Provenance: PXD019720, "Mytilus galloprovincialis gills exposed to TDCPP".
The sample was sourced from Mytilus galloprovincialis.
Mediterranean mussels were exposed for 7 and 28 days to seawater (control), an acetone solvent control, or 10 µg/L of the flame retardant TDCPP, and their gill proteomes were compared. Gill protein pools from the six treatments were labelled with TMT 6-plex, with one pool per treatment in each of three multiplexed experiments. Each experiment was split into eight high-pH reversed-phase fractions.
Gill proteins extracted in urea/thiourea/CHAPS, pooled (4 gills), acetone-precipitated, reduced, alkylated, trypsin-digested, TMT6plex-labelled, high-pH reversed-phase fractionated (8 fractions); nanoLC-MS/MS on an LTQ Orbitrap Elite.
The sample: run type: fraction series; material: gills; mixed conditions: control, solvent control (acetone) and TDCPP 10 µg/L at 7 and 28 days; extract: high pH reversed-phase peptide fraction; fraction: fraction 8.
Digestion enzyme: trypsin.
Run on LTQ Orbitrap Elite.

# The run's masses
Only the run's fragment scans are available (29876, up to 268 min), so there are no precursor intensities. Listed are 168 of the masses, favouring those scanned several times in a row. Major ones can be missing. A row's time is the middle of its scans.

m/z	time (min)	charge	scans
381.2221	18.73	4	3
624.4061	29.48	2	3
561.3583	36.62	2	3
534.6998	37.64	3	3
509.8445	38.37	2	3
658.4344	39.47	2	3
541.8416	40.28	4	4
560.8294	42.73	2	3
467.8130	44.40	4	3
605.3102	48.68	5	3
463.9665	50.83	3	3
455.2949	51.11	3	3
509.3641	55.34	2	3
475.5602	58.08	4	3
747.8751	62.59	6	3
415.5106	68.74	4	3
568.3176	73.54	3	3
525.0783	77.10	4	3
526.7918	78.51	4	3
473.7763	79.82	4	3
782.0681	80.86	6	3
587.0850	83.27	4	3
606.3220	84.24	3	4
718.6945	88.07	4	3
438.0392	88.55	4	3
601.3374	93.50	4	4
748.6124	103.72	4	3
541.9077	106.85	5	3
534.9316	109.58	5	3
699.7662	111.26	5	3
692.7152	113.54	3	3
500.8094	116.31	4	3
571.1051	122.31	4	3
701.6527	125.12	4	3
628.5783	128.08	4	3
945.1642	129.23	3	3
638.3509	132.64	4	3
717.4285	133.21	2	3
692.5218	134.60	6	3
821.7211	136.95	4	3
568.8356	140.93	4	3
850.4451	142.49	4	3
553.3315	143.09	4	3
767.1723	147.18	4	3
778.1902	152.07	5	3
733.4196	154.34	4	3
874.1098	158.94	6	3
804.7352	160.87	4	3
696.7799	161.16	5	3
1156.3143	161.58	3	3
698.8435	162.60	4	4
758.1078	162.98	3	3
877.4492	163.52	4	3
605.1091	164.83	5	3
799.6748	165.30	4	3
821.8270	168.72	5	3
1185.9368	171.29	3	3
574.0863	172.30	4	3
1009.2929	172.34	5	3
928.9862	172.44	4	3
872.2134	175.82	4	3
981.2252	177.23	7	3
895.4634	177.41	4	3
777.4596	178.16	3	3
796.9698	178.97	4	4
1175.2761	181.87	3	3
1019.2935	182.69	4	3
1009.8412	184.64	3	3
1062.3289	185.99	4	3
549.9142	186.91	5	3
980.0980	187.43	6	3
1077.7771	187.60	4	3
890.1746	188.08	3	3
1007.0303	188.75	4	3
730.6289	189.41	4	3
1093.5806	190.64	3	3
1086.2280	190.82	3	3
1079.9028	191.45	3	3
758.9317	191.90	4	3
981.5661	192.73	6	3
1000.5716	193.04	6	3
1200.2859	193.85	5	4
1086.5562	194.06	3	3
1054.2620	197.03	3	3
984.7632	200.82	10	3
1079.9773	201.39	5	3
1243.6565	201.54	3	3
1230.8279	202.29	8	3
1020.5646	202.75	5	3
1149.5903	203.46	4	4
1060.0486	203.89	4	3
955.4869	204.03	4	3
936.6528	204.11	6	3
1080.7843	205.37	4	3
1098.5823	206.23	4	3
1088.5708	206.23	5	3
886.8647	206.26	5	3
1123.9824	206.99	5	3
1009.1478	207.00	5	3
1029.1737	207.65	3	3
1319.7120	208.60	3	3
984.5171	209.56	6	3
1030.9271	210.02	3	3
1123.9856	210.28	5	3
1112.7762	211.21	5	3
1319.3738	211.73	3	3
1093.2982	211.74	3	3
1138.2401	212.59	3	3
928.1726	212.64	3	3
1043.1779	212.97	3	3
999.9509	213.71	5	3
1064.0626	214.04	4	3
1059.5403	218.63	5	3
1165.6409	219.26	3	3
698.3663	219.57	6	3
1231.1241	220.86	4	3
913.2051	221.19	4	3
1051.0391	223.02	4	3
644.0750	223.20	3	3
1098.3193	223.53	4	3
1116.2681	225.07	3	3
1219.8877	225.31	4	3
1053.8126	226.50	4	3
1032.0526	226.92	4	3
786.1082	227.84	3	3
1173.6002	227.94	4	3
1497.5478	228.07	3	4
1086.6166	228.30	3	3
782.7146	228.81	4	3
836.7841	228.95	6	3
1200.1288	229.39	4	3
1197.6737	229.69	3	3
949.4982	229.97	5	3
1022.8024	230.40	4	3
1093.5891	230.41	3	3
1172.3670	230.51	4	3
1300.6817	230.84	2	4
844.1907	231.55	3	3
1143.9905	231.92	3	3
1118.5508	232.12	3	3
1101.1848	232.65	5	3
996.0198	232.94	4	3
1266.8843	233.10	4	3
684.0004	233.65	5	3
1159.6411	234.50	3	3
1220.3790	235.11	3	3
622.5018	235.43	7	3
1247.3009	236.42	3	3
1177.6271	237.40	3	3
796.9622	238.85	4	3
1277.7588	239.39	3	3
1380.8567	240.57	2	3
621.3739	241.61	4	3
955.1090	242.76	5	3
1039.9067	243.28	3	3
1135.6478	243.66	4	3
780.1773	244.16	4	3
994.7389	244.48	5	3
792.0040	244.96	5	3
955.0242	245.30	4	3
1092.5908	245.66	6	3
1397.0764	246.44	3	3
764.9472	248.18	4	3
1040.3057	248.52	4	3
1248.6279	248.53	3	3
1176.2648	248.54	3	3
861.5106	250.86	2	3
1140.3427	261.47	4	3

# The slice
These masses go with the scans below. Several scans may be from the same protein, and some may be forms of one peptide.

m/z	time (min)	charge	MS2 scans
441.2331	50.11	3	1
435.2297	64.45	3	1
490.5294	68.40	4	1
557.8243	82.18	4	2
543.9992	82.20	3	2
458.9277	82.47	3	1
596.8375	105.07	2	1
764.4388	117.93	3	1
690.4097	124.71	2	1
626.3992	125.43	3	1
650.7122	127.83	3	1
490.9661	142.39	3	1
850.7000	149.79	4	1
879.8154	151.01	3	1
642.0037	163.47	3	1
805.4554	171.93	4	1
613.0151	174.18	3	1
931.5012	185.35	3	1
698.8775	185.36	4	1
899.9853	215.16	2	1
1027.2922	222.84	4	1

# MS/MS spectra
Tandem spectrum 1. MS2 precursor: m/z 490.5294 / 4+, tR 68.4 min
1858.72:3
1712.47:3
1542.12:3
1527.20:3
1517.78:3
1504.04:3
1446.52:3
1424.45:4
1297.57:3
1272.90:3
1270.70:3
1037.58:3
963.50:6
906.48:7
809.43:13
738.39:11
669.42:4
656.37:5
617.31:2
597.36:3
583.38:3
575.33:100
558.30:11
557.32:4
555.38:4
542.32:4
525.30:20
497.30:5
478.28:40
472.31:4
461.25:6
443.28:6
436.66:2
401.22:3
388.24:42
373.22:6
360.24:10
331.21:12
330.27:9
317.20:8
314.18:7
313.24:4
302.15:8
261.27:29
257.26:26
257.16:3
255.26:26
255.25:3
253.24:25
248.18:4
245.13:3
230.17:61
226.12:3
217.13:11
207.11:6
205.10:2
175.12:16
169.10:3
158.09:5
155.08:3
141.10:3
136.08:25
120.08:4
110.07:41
Putative peptide: [TMT6plex]-SAHNK[TMT6plex]GPAYPFGVR
Posterior probability: 99%
Alternative assignments: none
Protein: Outer dense fiber protein 3 (MGAL_10B080979, A0A8B6DGA0)
Explained peaks: {"110.07": "H immonium", "120.08": "F immonium", "136.08": "Y immonium", "141.10": "int(PA-CO)", "155.08": "int(GP)", "158.09": "y1-NH3", "169.10": "int(PA)", "175.12": "y1", "205.10": "int(FG)", "217.13": "int(PF-CO)", "226.12": "int(GPA)", "230.17": "intact tag", "245.13": "int(PF)", "257.16": "y2-NH3", "302.15": "int(PFG)", "314.18": "y3-NH3", "317.20": "b1", "331.21": "y3", "360.24": "a2", "388.24": "b2", "401.22": "int(PFGV)", "461.25": "y4-NH3", "472.31": "int(NK[TMT6plex])", "478.28": "y4", "497.30": "a3", "525.30": "b3", "558.30": "y5-NH3", "575.33": "y5", "583.38": "int(K[TMT6plex]GPA)", "738.39": "y6", "809.43": "y7", "906.48": "y8", "963.50": "y9"}

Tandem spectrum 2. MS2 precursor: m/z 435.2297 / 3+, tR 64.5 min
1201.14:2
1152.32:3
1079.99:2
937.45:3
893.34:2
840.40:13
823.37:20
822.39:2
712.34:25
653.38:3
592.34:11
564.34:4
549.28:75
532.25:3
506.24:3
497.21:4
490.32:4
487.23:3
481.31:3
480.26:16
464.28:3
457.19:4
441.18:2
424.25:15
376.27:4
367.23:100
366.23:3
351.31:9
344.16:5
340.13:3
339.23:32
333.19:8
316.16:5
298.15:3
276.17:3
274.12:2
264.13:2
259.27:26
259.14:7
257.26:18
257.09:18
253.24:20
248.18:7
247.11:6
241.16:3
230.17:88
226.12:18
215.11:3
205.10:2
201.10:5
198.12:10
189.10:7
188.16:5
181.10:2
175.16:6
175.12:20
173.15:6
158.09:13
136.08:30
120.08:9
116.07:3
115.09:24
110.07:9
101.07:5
Putative peptide: [TMT6plex]-HPQYS[Dehydrated]FGTR
Posterior probability: 90%
Alternative assignments: none
Protein: Outer dense fiber protein 3 (MGAL_10B080979, A0A8B6DGA0)
Explained peaks: {"101.07": "Q immonium", "110.07": "H immonium", "120.08": "F immonium", "136.08": "Y immonium", "158.09": "y1-NH3", "175.12": "y1", "198.12": "int(PQ-CO)", "205.10": "int(FG)", "226.12": "int(PQ)", "230.17": "intact tag", "259.14": "y2-NH3", "274.12": "int(S[Dehydrated]FG)", "276.17": "y2", "316.16": "y3-NH3", "333.19": "y3", "339.23": "a1", "367.23": "b1", "464.28": "b2", "480.26": "y4", "532.25": "y5-NH3", "549.28": "y5", "564.34": "a3", "592.34": "b3", "712.34": "y6", "822.39": "y7-H2O", "823.37": "y7-NH3", "840.40": "y7", "937.45": "y8"}

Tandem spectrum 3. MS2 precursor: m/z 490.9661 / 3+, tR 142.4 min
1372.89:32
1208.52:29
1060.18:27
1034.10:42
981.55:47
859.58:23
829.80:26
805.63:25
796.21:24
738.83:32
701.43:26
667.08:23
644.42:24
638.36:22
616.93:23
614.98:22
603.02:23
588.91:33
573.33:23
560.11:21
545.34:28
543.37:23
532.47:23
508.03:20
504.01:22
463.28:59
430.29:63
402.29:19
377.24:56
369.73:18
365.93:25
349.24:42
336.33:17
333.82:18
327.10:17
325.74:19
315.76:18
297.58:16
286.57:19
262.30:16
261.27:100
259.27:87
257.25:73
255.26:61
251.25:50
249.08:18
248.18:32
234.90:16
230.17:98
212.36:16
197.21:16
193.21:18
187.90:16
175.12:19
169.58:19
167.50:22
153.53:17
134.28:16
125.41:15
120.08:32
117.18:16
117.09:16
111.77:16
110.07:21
Putative peptide: [TMT6plex]-LSLTGPQSIIGR
Posterior probability: 90%
Alternative assignments: none
Protein: superoxide dismutase (MGAL_10B067307, A0A8B6HN15)
Explained peaks: {"175.12": "y1", "230.17": "intact tag", "402.29": "a2", "430.29": "b2", "543.37": "b3", "545.34": "y5", "644.42": "b4", "701.43": "b5"}

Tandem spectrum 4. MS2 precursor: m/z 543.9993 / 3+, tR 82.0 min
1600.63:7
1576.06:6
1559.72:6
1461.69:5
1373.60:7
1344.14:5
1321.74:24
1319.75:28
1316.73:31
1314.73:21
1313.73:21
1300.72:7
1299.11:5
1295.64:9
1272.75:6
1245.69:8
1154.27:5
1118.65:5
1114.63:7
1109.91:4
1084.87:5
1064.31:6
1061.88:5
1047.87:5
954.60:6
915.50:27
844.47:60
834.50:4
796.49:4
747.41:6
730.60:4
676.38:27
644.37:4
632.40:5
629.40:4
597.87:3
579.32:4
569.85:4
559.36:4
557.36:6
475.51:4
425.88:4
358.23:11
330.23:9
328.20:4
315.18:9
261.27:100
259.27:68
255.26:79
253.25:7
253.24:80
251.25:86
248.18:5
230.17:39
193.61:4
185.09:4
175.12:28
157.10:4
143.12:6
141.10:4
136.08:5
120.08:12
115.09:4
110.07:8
Putative peptide: [TMT6plex]-QK[TMT6plex]APAPSFGIR
Posterior probability: 99%
Alternative assignments: none
Protein: a variant or close relative of Outer dense fiber protein 3 (MGAL_10B080979, A0A8B6DGA0)
Explained peaks: {"120.08": "F immonium", "175.12": "y1", "230.17": "intact tag", "328.20": "y3-NH3", "330.23": "a1", "358.23": "b1", "569.85": "b7 2+", "579.32": "y5", "676.38": "y6", "747.41": "y7", "844.47": "y8", "915.50": "y9", "954.60": "b5", "1272.75": "y10"}

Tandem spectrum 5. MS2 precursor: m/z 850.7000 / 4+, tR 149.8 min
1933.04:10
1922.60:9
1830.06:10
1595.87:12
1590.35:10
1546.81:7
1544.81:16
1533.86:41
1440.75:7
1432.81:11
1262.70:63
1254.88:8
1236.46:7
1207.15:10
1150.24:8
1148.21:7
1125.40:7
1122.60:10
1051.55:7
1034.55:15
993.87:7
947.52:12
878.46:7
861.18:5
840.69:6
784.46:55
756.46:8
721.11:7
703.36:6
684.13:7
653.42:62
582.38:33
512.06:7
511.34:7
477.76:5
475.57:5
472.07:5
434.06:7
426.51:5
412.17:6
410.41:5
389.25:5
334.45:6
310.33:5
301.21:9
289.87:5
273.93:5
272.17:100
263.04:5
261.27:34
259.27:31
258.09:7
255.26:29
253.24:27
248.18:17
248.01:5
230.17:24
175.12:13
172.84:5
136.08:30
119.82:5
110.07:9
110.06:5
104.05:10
Putative peptide: [TMT6plex]-APIAAMYSSPGPC[Carbamidomethyl]YGLPGLVGQK[TMT6plex]THDPR as its M+1 isotope
Posterior probability: 90%
Alternative assignments: none
Protein: Outer dense fiber protein 3 (MGAL_10B080979, A0A8B6DGA0)
Explained peaks: {"104.05": "M immonium", "110.07": "H immonium", "136.08": "Y immonium", "175.12": "y1", "230.17": "intact tag", "258.09": "int(PC[Carbamidomethyl])", "272.17": "y2", "301.21": "b1", "412.17": "int(PGPC[Carbamidomethyl])", "511.34": "b3", "582.38": "b4", "653.42": "b5", "784.46": "b6", "947.52": "b7", "1034.55": "b8", "1533.86": "y12"}

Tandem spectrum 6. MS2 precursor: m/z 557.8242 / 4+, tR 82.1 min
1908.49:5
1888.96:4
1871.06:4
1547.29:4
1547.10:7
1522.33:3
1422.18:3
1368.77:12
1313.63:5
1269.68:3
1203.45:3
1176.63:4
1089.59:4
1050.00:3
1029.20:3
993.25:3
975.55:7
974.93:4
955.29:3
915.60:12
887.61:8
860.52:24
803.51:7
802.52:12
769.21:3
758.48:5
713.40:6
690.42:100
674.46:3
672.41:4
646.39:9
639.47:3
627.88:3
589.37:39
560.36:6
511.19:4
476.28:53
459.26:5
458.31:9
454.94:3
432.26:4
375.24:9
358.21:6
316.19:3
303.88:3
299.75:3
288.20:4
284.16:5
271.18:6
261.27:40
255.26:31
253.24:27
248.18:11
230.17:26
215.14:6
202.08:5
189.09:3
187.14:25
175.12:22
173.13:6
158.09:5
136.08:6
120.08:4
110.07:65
Putative peptide: [TMT6plex]-K[TMT6plex]SQLHSNDGITITSIR
Posterior probability: 99%
Alternative assignments: none
Protein: Protein kinase C and casein kinase substrate in neurons protein (MGAL_10B024475, A0A8B6CA66)
Explained peaks: {"110.07": "H immonium", "158.09": "y1-NH3", "175.12": "y1", "187.14": "int(IT-CO)", "189.09": "int(TS)", "202.08": "int(SN)", "215.14": "int(IT)", "230.17": "intact tag", "271.18": "y2-NH3", "288.20": "y2", "316.19": "int(TIT)", "358.21": "y3-NH3", "375.24": "y3", "458.31": "b4 2+", "459.26": "y4-NH3", "476.28": "y4", "589.37": "y5", "672.41": "y6-H2O", "674.46": "b2", "690.42": "y6", "713.40": "b9 2+", "802.52": "b3", "803.51": "y7", "860.52": "y8", "887.61": "a4", "915.60": "b4", "975.55": "y9", "1089.59": "y10", "1176.63": "y11", "1368.77": "b8"}

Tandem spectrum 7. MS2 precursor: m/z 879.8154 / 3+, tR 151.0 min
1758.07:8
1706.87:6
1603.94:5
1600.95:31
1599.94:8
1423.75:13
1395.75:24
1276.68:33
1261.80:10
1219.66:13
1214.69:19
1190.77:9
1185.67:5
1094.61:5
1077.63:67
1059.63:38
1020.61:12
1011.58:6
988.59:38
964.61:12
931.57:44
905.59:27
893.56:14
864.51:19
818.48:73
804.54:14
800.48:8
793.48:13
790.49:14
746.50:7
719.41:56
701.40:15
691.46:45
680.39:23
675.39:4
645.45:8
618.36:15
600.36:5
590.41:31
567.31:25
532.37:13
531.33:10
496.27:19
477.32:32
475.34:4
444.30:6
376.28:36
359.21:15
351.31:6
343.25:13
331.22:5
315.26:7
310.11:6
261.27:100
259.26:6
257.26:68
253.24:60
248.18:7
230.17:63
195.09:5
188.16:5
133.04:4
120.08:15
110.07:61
Putative peptide: [TMT6plex]-LTSSTVLGAC[Carbamidomethyl]GFHGDTLTLTK[TMT6plex]
Posterior probability: 99%
Alternative assignments: none
Protein: Proteasome subunit beta (MGAL_10B001090, A0A8B6C1U6)
Explained peaks: {"110.07": "H immonium", "120.08": "F immonium", "133.04": "C(cam) immonium", "195.09": "int(HG)", "230.17": "intact tag", "310.11": "int(HGD)", "315.26": "a1", "343.25": "b1", "376.28": "y1", "444.30": "b2", "477.32": "y2", "531.33": "b3", "590.41": "y3", "600.36": "b4-H2O", "618.36": "b4", "691.46": "y4", "701.40": "b5-H2O", "719.41": "b5", "790.49": "a6", "800.48": "b6-H2O", "804.54": "y5", "818.48": "b6", "905.59": "y6", "931.57": "b7", "988.59": "b8", "1020.61": "y7", "1059.63": "b9", "1077.63": "y8", "1214.69": "y9", "1219.66": "b10", "1276.68": "b11", "1395.75": "a12", "1423.75": "b12", "1706.87": "y14"}
Probable co-eluting peptide: [TMT6plex]-EHALLAFTLGVK[TMT6plex]/2 at m/z 879.04, with y2 475.34, b2 496.27, y3 532.37, b3 567.31, y4 645.45, b4 680.39, y5 746.50, b5 793.48, b6 864.51, y6 893.56, y7 964.61, b7 1011.58, y9 1190.77, y10 1261.80

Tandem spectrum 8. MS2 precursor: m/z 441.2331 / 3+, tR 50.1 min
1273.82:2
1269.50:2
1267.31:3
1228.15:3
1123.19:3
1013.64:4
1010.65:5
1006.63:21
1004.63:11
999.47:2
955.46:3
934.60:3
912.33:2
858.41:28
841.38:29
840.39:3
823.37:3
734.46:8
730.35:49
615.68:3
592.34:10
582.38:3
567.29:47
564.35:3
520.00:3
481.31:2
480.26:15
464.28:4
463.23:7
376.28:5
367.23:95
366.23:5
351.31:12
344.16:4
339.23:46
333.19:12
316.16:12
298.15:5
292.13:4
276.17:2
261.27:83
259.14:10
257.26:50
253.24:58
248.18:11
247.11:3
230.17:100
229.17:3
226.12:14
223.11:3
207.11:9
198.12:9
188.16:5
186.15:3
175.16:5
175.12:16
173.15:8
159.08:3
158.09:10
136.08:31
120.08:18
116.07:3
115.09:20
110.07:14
Relative to scan 2, this peptide measures about 18.01 Da heavier. The peaks in common include scan 2's b1, b2, b3, y1, y2, y3 and y4. Shifted by that mass: scan 2's y5 to 567.29, y6 to 730.35, y7 to 858.41, y8 to 955.46.
Putative peptide: [TMT6plex]-HPQYSFGTR
Posterior probability: 99%
Alternative assignments: none
Protein: Outer dense fiber protein 3 (MGAL_10B080979, A0A8B6DGA0)
Explained peaks: {"110.07": "H immonium", "120.08": "F immonium", "136.08": "Y immonium", "158.09": "y1-NH3", "159.08": "int(GT)", "175.12": "y1", "198.12": "int(PQ-CO)", "226.12": "int(PQ)", "230.17": "intact tag", "259.14": "y2-NH3", "276.17": "y2", "292.13": "int(QY)", "316.16": "y3-NH3", "333.19": "y3", "339.23": "a1", "367.23": "b1", "463.23": "y4-NH3", "464.28": "b2", "480.26": "y4", "564.35": "a3", "567.29": "y5", "592.34": "b3", "730.35": "y6", "840.39": "y7-H2O", "841.38": "y7-NH3", "858.41": "y7", "955.46": "y8"}

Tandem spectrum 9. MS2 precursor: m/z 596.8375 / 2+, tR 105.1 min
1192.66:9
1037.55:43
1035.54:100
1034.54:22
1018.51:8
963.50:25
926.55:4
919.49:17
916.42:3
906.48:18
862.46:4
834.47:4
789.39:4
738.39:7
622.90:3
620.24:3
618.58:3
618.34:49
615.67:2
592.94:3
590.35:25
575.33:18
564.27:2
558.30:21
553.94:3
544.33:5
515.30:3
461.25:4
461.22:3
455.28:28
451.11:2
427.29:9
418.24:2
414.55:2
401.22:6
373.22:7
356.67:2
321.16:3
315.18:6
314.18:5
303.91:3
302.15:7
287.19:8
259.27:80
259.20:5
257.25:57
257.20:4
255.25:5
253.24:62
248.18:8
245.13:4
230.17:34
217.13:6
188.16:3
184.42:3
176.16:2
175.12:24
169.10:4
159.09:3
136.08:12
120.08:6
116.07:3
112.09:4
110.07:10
Compared with scan 1, this peptide measures about 766.43 Da lighter. Recurring here: that scan's y1, y5, y6 and y8.
Putative peptide: [TMT6plex]-GPAYPFGVR
Posterior probability: 99%
Alternative assignments: none
Protein: Outer dense fiber protein 3 (MGAL_10B080979, A0A8B6DGA0)
Explained peaks: {"112.09": "R-NH3 immonium", "120.08": "F immonium", "136.08": "Y immonium", "175.12": "y1", "230.17": "intact tag", "259.20": "a1", "287.19": "b1", "302.15": "int(PFG)", "314.18": "y3-NH3", "401.22": "int(PFGV)", "427.29": "a3", "455.28": "b3", "461.25": "y4-NH3", "558.30": "y5-NH3", "575.33": "y5", "590.35": "a4", "618.34": "b4", "738.39": "y6", "834.47": "a6", "862.46": "b6", "906.48": "y8", "919.49": "b7", "1192.66": "prec"}

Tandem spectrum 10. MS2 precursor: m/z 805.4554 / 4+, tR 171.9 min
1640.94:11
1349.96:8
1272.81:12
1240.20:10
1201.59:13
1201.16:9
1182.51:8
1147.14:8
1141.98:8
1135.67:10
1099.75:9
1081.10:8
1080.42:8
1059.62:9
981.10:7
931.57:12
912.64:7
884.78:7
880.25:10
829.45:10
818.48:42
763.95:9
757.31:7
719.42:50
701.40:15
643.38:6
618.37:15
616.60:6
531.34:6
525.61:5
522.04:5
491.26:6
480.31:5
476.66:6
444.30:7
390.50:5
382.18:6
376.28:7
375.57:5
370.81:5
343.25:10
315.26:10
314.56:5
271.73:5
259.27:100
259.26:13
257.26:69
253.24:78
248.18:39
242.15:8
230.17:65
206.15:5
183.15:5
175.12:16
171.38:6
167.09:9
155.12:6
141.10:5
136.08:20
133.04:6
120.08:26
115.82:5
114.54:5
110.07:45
Compared with scan 7, this peptide measures about 581.37 Da heavier. Shared peaks include scan 7's b1, b2, b3, b4, b5, b6, b7 and b9. Shifted by that mass: scan 7's y4 to 1272.81 (y9 here).
Putative peptide: [TMT6plex]-LTSSTVLGAC[Carbamidomethyl]GFHGDTLTLTK[TMT6plex]ILQAR
Posterior probability: 90%
Alternative assignments: none
Protein: Proteasome subunit beta (MGAL_10B001090, A0A8B6C1U6)
Explained peaks: {"110.07": "H immonium", "120.08": "F immonium", "133.04": "C(cam) immonium", "175.12": "y1", "230.17": "intact tag", "242.15": "int(LGA)", "315.26": "a1", "343.25": "b1", "444.30": "b2", "531.34": "b3", "618.37": "b4", "701.40": "b5-H2O", "719.42": "b5", "818.48": "b6", "931.57": "b7", "1059.62": "b9", "1201.16": "y20 2+", "1272.81": "y9"}

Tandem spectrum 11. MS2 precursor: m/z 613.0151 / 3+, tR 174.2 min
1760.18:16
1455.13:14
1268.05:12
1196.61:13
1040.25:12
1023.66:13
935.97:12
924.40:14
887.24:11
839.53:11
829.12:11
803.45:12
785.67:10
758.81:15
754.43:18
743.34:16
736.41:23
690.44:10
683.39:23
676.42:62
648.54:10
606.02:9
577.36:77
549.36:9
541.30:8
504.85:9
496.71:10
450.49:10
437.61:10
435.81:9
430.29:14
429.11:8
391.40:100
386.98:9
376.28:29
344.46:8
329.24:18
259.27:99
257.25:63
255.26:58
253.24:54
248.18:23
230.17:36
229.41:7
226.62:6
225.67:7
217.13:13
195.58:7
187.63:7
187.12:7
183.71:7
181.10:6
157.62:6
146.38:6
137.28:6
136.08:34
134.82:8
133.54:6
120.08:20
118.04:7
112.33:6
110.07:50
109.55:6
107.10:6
Putative peptide: [TMT6plex]-VTFVPFYAGSYK[TMT6plex]
Posterior probability: 99%
Alternative assignments: none
Protein: Uncharacterized protein (MGAL_10B009204, A0A8B6ENC1)
Explained peaks: {"120.08": "F immonium", "136.08": "Y immonium", "230.17": "intact tag", "329.24": "b1", "376.28": "y1", "430.29": "b2", "549.36": "a3", "577.36": "b3", "676.42": "b4", "683.39": "y4", "736.41": "y5-H2O", "754.43": "y5"}

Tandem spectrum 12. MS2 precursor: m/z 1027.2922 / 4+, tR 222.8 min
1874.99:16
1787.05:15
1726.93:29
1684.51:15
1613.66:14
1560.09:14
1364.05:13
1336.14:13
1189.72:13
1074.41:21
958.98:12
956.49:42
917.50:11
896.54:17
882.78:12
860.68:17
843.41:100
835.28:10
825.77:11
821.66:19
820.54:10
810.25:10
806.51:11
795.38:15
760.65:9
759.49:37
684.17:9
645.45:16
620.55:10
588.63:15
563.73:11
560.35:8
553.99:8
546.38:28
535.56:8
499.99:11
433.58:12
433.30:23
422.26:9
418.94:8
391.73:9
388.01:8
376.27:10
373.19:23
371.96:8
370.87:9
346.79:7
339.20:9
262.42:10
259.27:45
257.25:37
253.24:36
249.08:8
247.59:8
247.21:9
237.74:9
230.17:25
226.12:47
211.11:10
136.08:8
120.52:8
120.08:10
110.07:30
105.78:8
Putative peptide: [TMT6plex]-STFYDIHQC[Carbamidomethyl]LDLSVVPQFPQIYTDLHNVIGK[TMT6plex]
Posterior probability: 90%
Alternative assignments: none
Protein: Protein kinase C and casein kinase substrate in neurons protein (MGAL_10B024475, A0A8B6CA66)
Explained peaks: {"110.07": "H immonium", "120.08": "F immonium", "136.08": "Y immonium", "230.17": "intact tag", "339.20": "int(PQI)", "373.19": "int(PQF)", "376.27": "y1", "433.30": "y2", "546.38": "y3", "645.45": "y4", "759.49": "y5", "843.41": "b5", "896.54": "y6", "956.49": "b6"}

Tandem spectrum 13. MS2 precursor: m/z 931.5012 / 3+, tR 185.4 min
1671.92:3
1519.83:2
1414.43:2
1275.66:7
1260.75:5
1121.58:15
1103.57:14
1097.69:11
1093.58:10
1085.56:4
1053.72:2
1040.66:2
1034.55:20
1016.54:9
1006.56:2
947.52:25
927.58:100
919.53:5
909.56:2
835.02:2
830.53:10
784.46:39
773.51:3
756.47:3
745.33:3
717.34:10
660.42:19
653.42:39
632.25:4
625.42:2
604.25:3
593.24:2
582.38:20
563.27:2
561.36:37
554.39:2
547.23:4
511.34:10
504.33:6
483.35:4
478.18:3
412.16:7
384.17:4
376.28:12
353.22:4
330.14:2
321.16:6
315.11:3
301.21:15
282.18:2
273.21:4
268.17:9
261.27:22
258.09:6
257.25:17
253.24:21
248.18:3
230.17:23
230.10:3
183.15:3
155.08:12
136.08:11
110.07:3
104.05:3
Putative peptide: [TMT6plex]-APIAAMYSSPGPC[Carbamidomethyl]YGLPGLVGQK[TMT6plex]
Posterior probability: 99%
Alternative assignments: none
Protein: Outer dense fiber protein 3 (MGAL_10B080979, A0A8B6DGA0)
Explained peaks: {"104.05": "M immonium", "136.08": "Y immonium", "155.08": "int(PG)", "230.10": "int(PC[Carbamidomethyl]-CO)", "230.17": "intact tag", "258.09": "int(PC[Carbamidomethyl])", "268.17": "int(GLP)", "273.21": "a1", "282.18": "int(PIA)", "301.21": "b1", "315.11": "int(GPC[Carbamidomethyl])", "353.22": "int(PIAA)", "376.28": "y1", "412.16": "int(PGPC[Carbamidomethyl])", "478.18": "int(GPC[Carbamidomethyl]Y)", "483.35": "a3", "504.33": "y2", "511.34": "b3", "554.39": "a4", "561.36": "y3", "582.38": "b4", "625.42": "a5", "632.25": "int(PGPC[Carbamidomethyl]YG)", "653.42": "b5", "660.42": "y4", "756.47": "a6", "773.51": "y5", "784.46": "b6", "830.53": "y6", "919.53": "a7", "927.58": "y7", "947.52": "b7", "1006.56": "a8", "1016.54": "b8-H2O", "1034.55": "b8", "1040.66": "y8", "1093.58": "a9", "1097.69": "y9", "1103.57": "b9-H2O", "1121.58": "b9", "1260.75": "y10", "1275.66": "b11"}

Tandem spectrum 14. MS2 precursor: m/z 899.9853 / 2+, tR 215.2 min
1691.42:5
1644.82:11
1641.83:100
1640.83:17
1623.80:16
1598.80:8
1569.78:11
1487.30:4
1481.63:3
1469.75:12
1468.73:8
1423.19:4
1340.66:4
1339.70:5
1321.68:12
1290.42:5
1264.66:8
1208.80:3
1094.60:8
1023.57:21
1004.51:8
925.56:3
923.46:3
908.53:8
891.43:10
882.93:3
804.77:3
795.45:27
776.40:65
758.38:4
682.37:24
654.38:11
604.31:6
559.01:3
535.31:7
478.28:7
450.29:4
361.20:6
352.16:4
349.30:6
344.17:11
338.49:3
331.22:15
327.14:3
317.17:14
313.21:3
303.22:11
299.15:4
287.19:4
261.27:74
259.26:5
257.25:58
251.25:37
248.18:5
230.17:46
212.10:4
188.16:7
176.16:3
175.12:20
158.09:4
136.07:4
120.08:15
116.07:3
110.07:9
Putative peptide: [TMT6plex]-TFGFLLDATSGVWR
Posterior probability: 99%
Alternative assignments: none
Protein: Uncharacterized protein (MGAL_10B009204, A0A8B6ENC1)
Explained peaks: {"120.08": "F immonium", "158.09": "y1-NH3", "175.12": "y1", "230.17": "intact tag", "303.22": "a1", "331.22": "b1", "344.17": "y2-NH3", "352.16": "int(FGF)", "361.20": "y2", "450.29": "a2", "478.28": "b2", "535.31": "b3", "604.31": "y5", "654.38": "a4", "682.37": "b4", "758.38": "y7-H2O", "776.40": "y7", "795.45": "b5", "891.43": "y8", "908.53": "b6", "1004.51": "y9", "1023.57": "b7", "1094.60": "b8", "1264.66": "y11", "1321.68": "y12", "1339.70": "b11", "1468.73": "y13", "1469.75": "y13 isotope"}

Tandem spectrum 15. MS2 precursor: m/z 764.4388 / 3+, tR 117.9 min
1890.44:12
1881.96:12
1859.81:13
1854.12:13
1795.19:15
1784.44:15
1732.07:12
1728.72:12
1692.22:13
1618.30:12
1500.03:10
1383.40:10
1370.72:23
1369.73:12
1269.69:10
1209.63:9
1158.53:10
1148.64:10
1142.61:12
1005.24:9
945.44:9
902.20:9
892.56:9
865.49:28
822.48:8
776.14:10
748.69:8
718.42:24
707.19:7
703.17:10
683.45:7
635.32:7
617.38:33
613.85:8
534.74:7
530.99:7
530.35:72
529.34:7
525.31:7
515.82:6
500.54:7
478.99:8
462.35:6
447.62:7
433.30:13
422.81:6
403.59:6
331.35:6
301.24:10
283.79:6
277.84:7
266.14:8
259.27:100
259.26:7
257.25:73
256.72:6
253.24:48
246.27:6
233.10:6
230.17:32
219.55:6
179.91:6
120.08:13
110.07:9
Putative peptide: [TMT6plex]-FK[TMT6plex]GTYGNTVFTSPGK[TMT6plex]
Posterior probability: 99%
Alternative assignments: none
Protein: Uncharacterized protein (MGAL_10B009204, A0A8B6ENC1)
Explained peaks: {"120.08": "F immonium", "230.17": "intact tag", "433.30": "y2", "530.35": "y3", "613.85": "b7 2+", "617.38": "y4", "718.42": "y5", "865.49": "y6", "892.56": "b4"}

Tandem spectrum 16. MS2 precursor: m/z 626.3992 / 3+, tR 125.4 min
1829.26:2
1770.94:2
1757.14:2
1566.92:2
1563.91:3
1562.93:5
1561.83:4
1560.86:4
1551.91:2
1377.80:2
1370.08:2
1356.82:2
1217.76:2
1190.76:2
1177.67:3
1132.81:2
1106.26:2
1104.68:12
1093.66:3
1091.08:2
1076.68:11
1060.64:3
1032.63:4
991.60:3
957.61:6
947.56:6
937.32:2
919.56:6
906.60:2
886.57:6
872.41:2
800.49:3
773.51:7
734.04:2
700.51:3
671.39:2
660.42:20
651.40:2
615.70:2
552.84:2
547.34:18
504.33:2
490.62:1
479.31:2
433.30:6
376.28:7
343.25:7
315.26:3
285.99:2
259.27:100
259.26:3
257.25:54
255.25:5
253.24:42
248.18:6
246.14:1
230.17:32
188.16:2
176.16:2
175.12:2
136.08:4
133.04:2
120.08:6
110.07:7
Putative peptide: [TMT6plex]-IK[TMT6plex]GEAFILNGK[TMT6plex]
Posterior probability: 99%
Alternative assignments: none
Protein: UspA domain-containing protein (MGAL_10B067044, A0A8B6GA85)
Explained peaks: {"120.08": "F immonium", "230.17": "intact tag", "315.26": "a1", "343.25": "b1", "376.28": "y1", "433.30": "y2", "479.31": "b5 2+", "547.34": "y3", "552.84": "b6 2+", "660.42": "y4", "700.51": "b2", "773.51": "y5", "886.57": "b4", "957.61": "b5", "991.60": "y7", "1104.68": "b6", "1177.67": "y9", "1217.76": "b7"}

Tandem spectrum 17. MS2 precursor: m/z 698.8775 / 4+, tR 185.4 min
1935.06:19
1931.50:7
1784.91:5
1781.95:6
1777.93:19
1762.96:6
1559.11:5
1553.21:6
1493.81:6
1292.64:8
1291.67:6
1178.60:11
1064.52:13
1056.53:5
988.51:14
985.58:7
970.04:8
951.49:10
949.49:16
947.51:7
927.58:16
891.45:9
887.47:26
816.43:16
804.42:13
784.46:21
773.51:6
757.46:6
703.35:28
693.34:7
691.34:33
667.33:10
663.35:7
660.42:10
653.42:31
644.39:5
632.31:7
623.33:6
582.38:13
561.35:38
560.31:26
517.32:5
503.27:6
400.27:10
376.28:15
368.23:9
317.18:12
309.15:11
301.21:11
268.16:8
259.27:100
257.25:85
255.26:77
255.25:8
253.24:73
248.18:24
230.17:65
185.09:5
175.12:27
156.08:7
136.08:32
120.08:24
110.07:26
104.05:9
The same neutral mass as scan 13, in a different charge state and at about the same time. The peaks in common include scan 13's b5, b6, b7, y1, y3, y4, y5 and y7.
Putative peptide: [TMT6plex]-APIAAMYSSPGPC[Carbamidomethyl]YGLPGLVGQK[TMT6plex]
Posterior probability: 90%
Alternative assignments: none
Protein: Outer dense fiber protein 3 (MGAL_10B080979, A0A8B6DGA0)
Explained peaks: {"104.05": "M immonium", "136.08": "Y immonium", "230.17": "intact tag", "301.21": "b1", "376.28": "y1", "561.35": "y3", "582.38": "b4", "653.42": "b5", "660.42": "y4", "773.51": "y5", "784.46": "b6", "927.58": "y7", "947.51": "b7"}

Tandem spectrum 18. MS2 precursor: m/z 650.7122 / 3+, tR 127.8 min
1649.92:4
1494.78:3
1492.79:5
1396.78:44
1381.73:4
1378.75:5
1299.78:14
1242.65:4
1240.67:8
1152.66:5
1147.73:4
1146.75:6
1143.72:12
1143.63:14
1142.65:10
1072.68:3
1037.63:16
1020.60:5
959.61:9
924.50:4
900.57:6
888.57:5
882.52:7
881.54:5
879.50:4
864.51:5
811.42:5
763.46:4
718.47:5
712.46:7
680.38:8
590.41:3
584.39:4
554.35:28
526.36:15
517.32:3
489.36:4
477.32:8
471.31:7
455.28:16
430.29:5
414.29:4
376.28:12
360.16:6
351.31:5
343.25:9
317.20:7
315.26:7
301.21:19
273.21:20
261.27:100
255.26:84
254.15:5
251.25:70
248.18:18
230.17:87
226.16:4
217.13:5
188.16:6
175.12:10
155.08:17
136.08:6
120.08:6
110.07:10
Putative peptide: [TMT6plex]-APGVPFDGVTTFK[TMT6plex]R
Posterior probability: 99%
Alternative assignments: none
Protein: Uncharacterized protein (MGAL_10B021404, A0A8B6H4Z9)
Explained peaks: {"120.08": "F immonium", "175.12": "y1", "230.17": "intact tag", "254.15": "int(PGV)", "273.21": "a1", "301.21": "b1", "360.16": "int(PFD)", "455.28": "b3", "526.36": "a4", "554.35": "b4", "763.46": "y4-NH3", "864.51": "y5-NH3", "879.50": "b13-H2O 2+", "881.54": "y5", "1020.60": "y7-NH3", "1037.63": "y7", "1152.66": "y8", "1396.78": "y10", "1649.92": "y13"}

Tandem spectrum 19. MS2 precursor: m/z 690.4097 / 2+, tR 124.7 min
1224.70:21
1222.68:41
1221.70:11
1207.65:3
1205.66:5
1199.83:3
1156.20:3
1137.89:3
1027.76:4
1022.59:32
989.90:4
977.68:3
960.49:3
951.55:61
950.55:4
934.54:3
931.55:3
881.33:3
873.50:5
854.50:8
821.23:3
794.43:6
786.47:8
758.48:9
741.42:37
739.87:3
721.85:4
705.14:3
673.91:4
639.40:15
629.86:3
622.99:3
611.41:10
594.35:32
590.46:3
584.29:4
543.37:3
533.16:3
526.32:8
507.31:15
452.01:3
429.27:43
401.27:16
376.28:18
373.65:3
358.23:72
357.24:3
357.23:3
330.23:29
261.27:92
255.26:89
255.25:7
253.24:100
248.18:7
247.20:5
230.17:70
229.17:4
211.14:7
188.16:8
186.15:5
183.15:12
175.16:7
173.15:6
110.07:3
Putative peptide: [TMT6plex]-QAPIFSMK[TMT6plex]
Posterior probability: 99%
Alternative assignments: none
Protein: Outer dense fiber protein 3 (MGAL_10B080979, A0A8B6DGA0)
Explained peaks: {"230.17": "intact tag", "330.23": "a1", "358.23": "b1", "376.28": "y1", "401.27": "a2", "429.27": "b2", "507.31": "y2", "526.32": "b3", "594.35": "y3", "611.41": "a4", "639.40": "b4", "741.42": "y4", "758.48": "a5", "786.47": "b5", "854.50": "y5", "873.50": "b6", "951.55": "y6", "1022.59": "y7"}

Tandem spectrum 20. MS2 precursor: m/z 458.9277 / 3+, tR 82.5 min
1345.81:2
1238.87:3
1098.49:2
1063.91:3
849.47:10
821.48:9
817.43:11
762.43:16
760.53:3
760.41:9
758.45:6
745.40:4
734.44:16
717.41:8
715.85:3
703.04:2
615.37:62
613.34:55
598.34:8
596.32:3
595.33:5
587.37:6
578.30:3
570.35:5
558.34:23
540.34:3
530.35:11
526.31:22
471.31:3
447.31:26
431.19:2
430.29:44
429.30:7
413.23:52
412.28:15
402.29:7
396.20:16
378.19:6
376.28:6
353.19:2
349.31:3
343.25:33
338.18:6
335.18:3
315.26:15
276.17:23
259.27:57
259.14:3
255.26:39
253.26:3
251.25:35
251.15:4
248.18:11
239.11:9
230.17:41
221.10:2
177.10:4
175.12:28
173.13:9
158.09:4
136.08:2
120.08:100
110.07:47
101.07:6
Putative peptide: [TMT6plex]-LSQGFSIHTR
Posterior probability: 99%
Alternative assignments: none
Protein: Proteasome subunit beta (MGAL_10B001090, A0A8B6C1U6)
Explained peaks: {"101.07": "Q immonium", "110.07": "H immonium", "120.08": "F immonium", "158.09": "y1-NH3", "175.12": "y1", "221.10": "int(HT-H2O)", "230.17": "intact tag", "239.11": "int(HT)", "251.15": "int(IH)", "259.14": "y2-NH3", "276.17": "y2", "315.26": "a1", "338.18": "int(SIH)", "343.25": "b1", "396.20": "y3-NH3", "402.29": "a2", "412.28": "b2-H2O", "413.23": "y3", "430.29": "b2", "526.31": "y4", "530.35": "a3", "540.34": "b3-H2O", "558.34": "b3", "587.37": "a4", "595.33": "y5-H2O", "596.32": "y5-NH3", "598.34": "b4-NH3", "613.34": "y5", "615.37": "b4", "734.44": "a5", "745.40": "b5-NH3", "760.41": "y6", "762.43": "b5", "817.43": "y7", "821.48": "a6", "849.47": "b6"}

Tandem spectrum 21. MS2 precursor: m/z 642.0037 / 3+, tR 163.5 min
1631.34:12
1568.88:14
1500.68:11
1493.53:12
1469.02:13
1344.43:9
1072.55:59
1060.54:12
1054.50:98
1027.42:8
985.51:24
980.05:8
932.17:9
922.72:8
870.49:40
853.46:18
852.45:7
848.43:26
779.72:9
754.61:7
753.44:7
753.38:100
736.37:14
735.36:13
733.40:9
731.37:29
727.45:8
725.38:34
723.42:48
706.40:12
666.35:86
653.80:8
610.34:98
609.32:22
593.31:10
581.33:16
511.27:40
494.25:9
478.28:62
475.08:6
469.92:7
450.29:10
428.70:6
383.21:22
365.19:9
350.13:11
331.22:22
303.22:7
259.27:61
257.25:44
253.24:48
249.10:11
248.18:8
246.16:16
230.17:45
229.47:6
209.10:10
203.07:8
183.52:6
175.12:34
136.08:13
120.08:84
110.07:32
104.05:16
Putative peptide: [TMT6plex]-TFMGSVSDFIVQHAR
Posterior probability: 99%
Alternative assignments: none
Protein: UspA domain-containing protein (MGAL_10B067044, A0A8B6GA85)
Explained peaks: {"104.05": "M immonium", "110.07": "H immonium", "120.08": "F immonium", "175.12": "y1", "203.07": "int(SD)", "209.10": "int(HA)", "230.17": "intact tag", "246.16": "y2", "303.22": "a1", "331.22": "b1", "350.13": "int(SDF)", "365.19": "int(VQH)", "383.21": "y3", "450.29": "a2", "478.28": "b2", "494.25": "y4-NH3", "511.27": "y4", "581.33": "a3", "593.31": "y5-NH3", "609.32": "b3", "610.34": "y5", "666.35": "b4", "706.40": "y6-NH3", "723.42": "y6", "725.38": "a5", "735.36": "b5-H2O", "753.38": "b5", "852.45": "b6", "870.49": "y7", "985.51": "y8", "1054.50": "b8", "1072.55": "y9"}

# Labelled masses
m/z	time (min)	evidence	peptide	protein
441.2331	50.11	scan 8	[TMT6plex]-HPQYSFGTR	Outer dense fiber protein 3 (A0A8B6DGA0)
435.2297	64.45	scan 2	[TMT6plex]-HPQYS[Dehydrated]FGTR	Outer dense fiber protein 3 (A0A8B6DGA0)
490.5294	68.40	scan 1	[TMT6plex]-SAHNK[TMT6plex]GPAYPFGVR	Outer dense fiber protein 3 (A0A8B6DGA0)
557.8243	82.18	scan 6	[TMT6plex]-K[TMT6plex]SQLHSNDGITITSIR	Protein kinase C and casein kinase substrate in neurons protein (A0A8B6CA66)
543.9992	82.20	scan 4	[TMT6plex]-QK[TMT6plex]APAPSFGIR	a variant or close relative of Outer dense fiber protein 3 (A0A8B6DGA0)
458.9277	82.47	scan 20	[TMT6plex]-LSQGFSIHTR	Proteasome subunit beta (A0A8B6C1U6)
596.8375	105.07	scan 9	[TMT6plex]-GPAYPFGVR	Outer dense fiber protein 3 (A0A8B6DGA0)
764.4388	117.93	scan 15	[TMT6plex]-FK[TMT6plex]GTYGNTVFTSPGK[TMT6plex]	Uncharacterized protein (A0A8B6ENC1)
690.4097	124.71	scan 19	[TMT6plex]-QAPIFSMK[TMT6plex]	Outer dense fiber protein 3 (A0A8B6DGA0)
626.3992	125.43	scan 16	[TMT6plex]-IK[TMT6plex]GEAFILNGK[TMT6plex]	UspA domain-containing protein (A0A8B6GA85)
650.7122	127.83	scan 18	[TMT6plex]-APGVPFDGVTTFK[TMT6plex]R	Uncharacterized protein (A0A8B6H4Z9)
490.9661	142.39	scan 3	[TMT6plex]-LSLTGPQSIIGR	superoxide dismutase (A0A8B6HN15)
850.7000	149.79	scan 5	[TMT6plex]-APIAAMYSSPGPC[Carbamidomethyl]YGLPGLVGQK[TMT6plex]THDPR as its M+1 isotope	Outer dense fiber protein 3 (A0A8B6DGA0)
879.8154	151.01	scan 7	[TMT6plex]-LTSSTVLGAC[Carbamidomethyl]GFHGDTLTLTK[TMT6plex]	Proteasome subunit beta (A0A8B6C1U6)
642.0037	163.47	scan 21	[TMT6plex]-TFMGSVSDFIVQHAR	UspA domain-containing protein (A0A8B6GA85)
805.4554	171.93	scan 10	[TMT6plex]-LTSSTVLGAC[Carbamidomethyl]GFHGDTLTLTK[TMT6plex]ILQAR	Proteasome subunit beta (A0A8B6C1U6)
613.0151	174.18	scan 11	[TMT6plex]-VTFVPFYAGSYK[TMT6plex]	Uncharacterized protein (A0A8B6ENC1)
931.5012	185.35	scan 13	[TMT6plex]-APIAAMYSSPGPC[Carbamidomethyl]YGLPGLVGQK[TMT6plex]	Outer dense fiber protein 3 (A0A8B6DGA0)
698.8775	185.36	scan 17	[TMT6plex]-APIAAMYSSPGPC[Carbamidomethyl]YGLPGLVGQK[TMT6plex]	Outer dense fiber protein 3 (A0A8B6DGA0)
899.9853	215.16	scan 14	[TMT6plex]-TFGFLLDATSGVWR	Uncharacterized protein (A0A8B6ENC1)
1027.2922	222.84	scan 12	[TMT6plex]-STFYDIHQC[Carbamidomethyl]LDLSVVPQFPQIYTDLHNVIGK[TMT6plex]	Protein kinase C and casein kinase substrate in neurons protein (A0A8B6CA66)

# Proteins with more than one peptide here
- Scans 1, 2, 4, 5, 8, 9, 13, 17 and 19: 7 peptides of Outer dense fiber protein 3 (MGAL_10B080979, A0A8B6DGA0) or of its close relatives.
- Scans 6 and 12: 2 peptides of Protein kinase C and casein kinase substrate in neurons protein (MGAL_10B024475, A0A8B6CA66). These scans cover residues 241-271 and 312-327 of its 581 residues.
- Scans 7, 10 and 20: 3 peptides of Proteasome subunit beta (MGAL_10B001090, A0A8B6C1U6). These scans cover residues 49-58 and 66-91 of its 233 residues.
- Scans 11, 14 and 15: 3 peptides of Uncharacterized protein (MGAL_10B009204, A0A8B6ENC1). These scans cover residues 441-452, 532-546 and 632-645 of its 691 residues.
- Scans 16 and 21: 2 peptides of UspA domain-containing protein (MGAL_10B067044, A0A8B6GA85). These scans cover residues 97-107 and 138-152 of its 160 residues.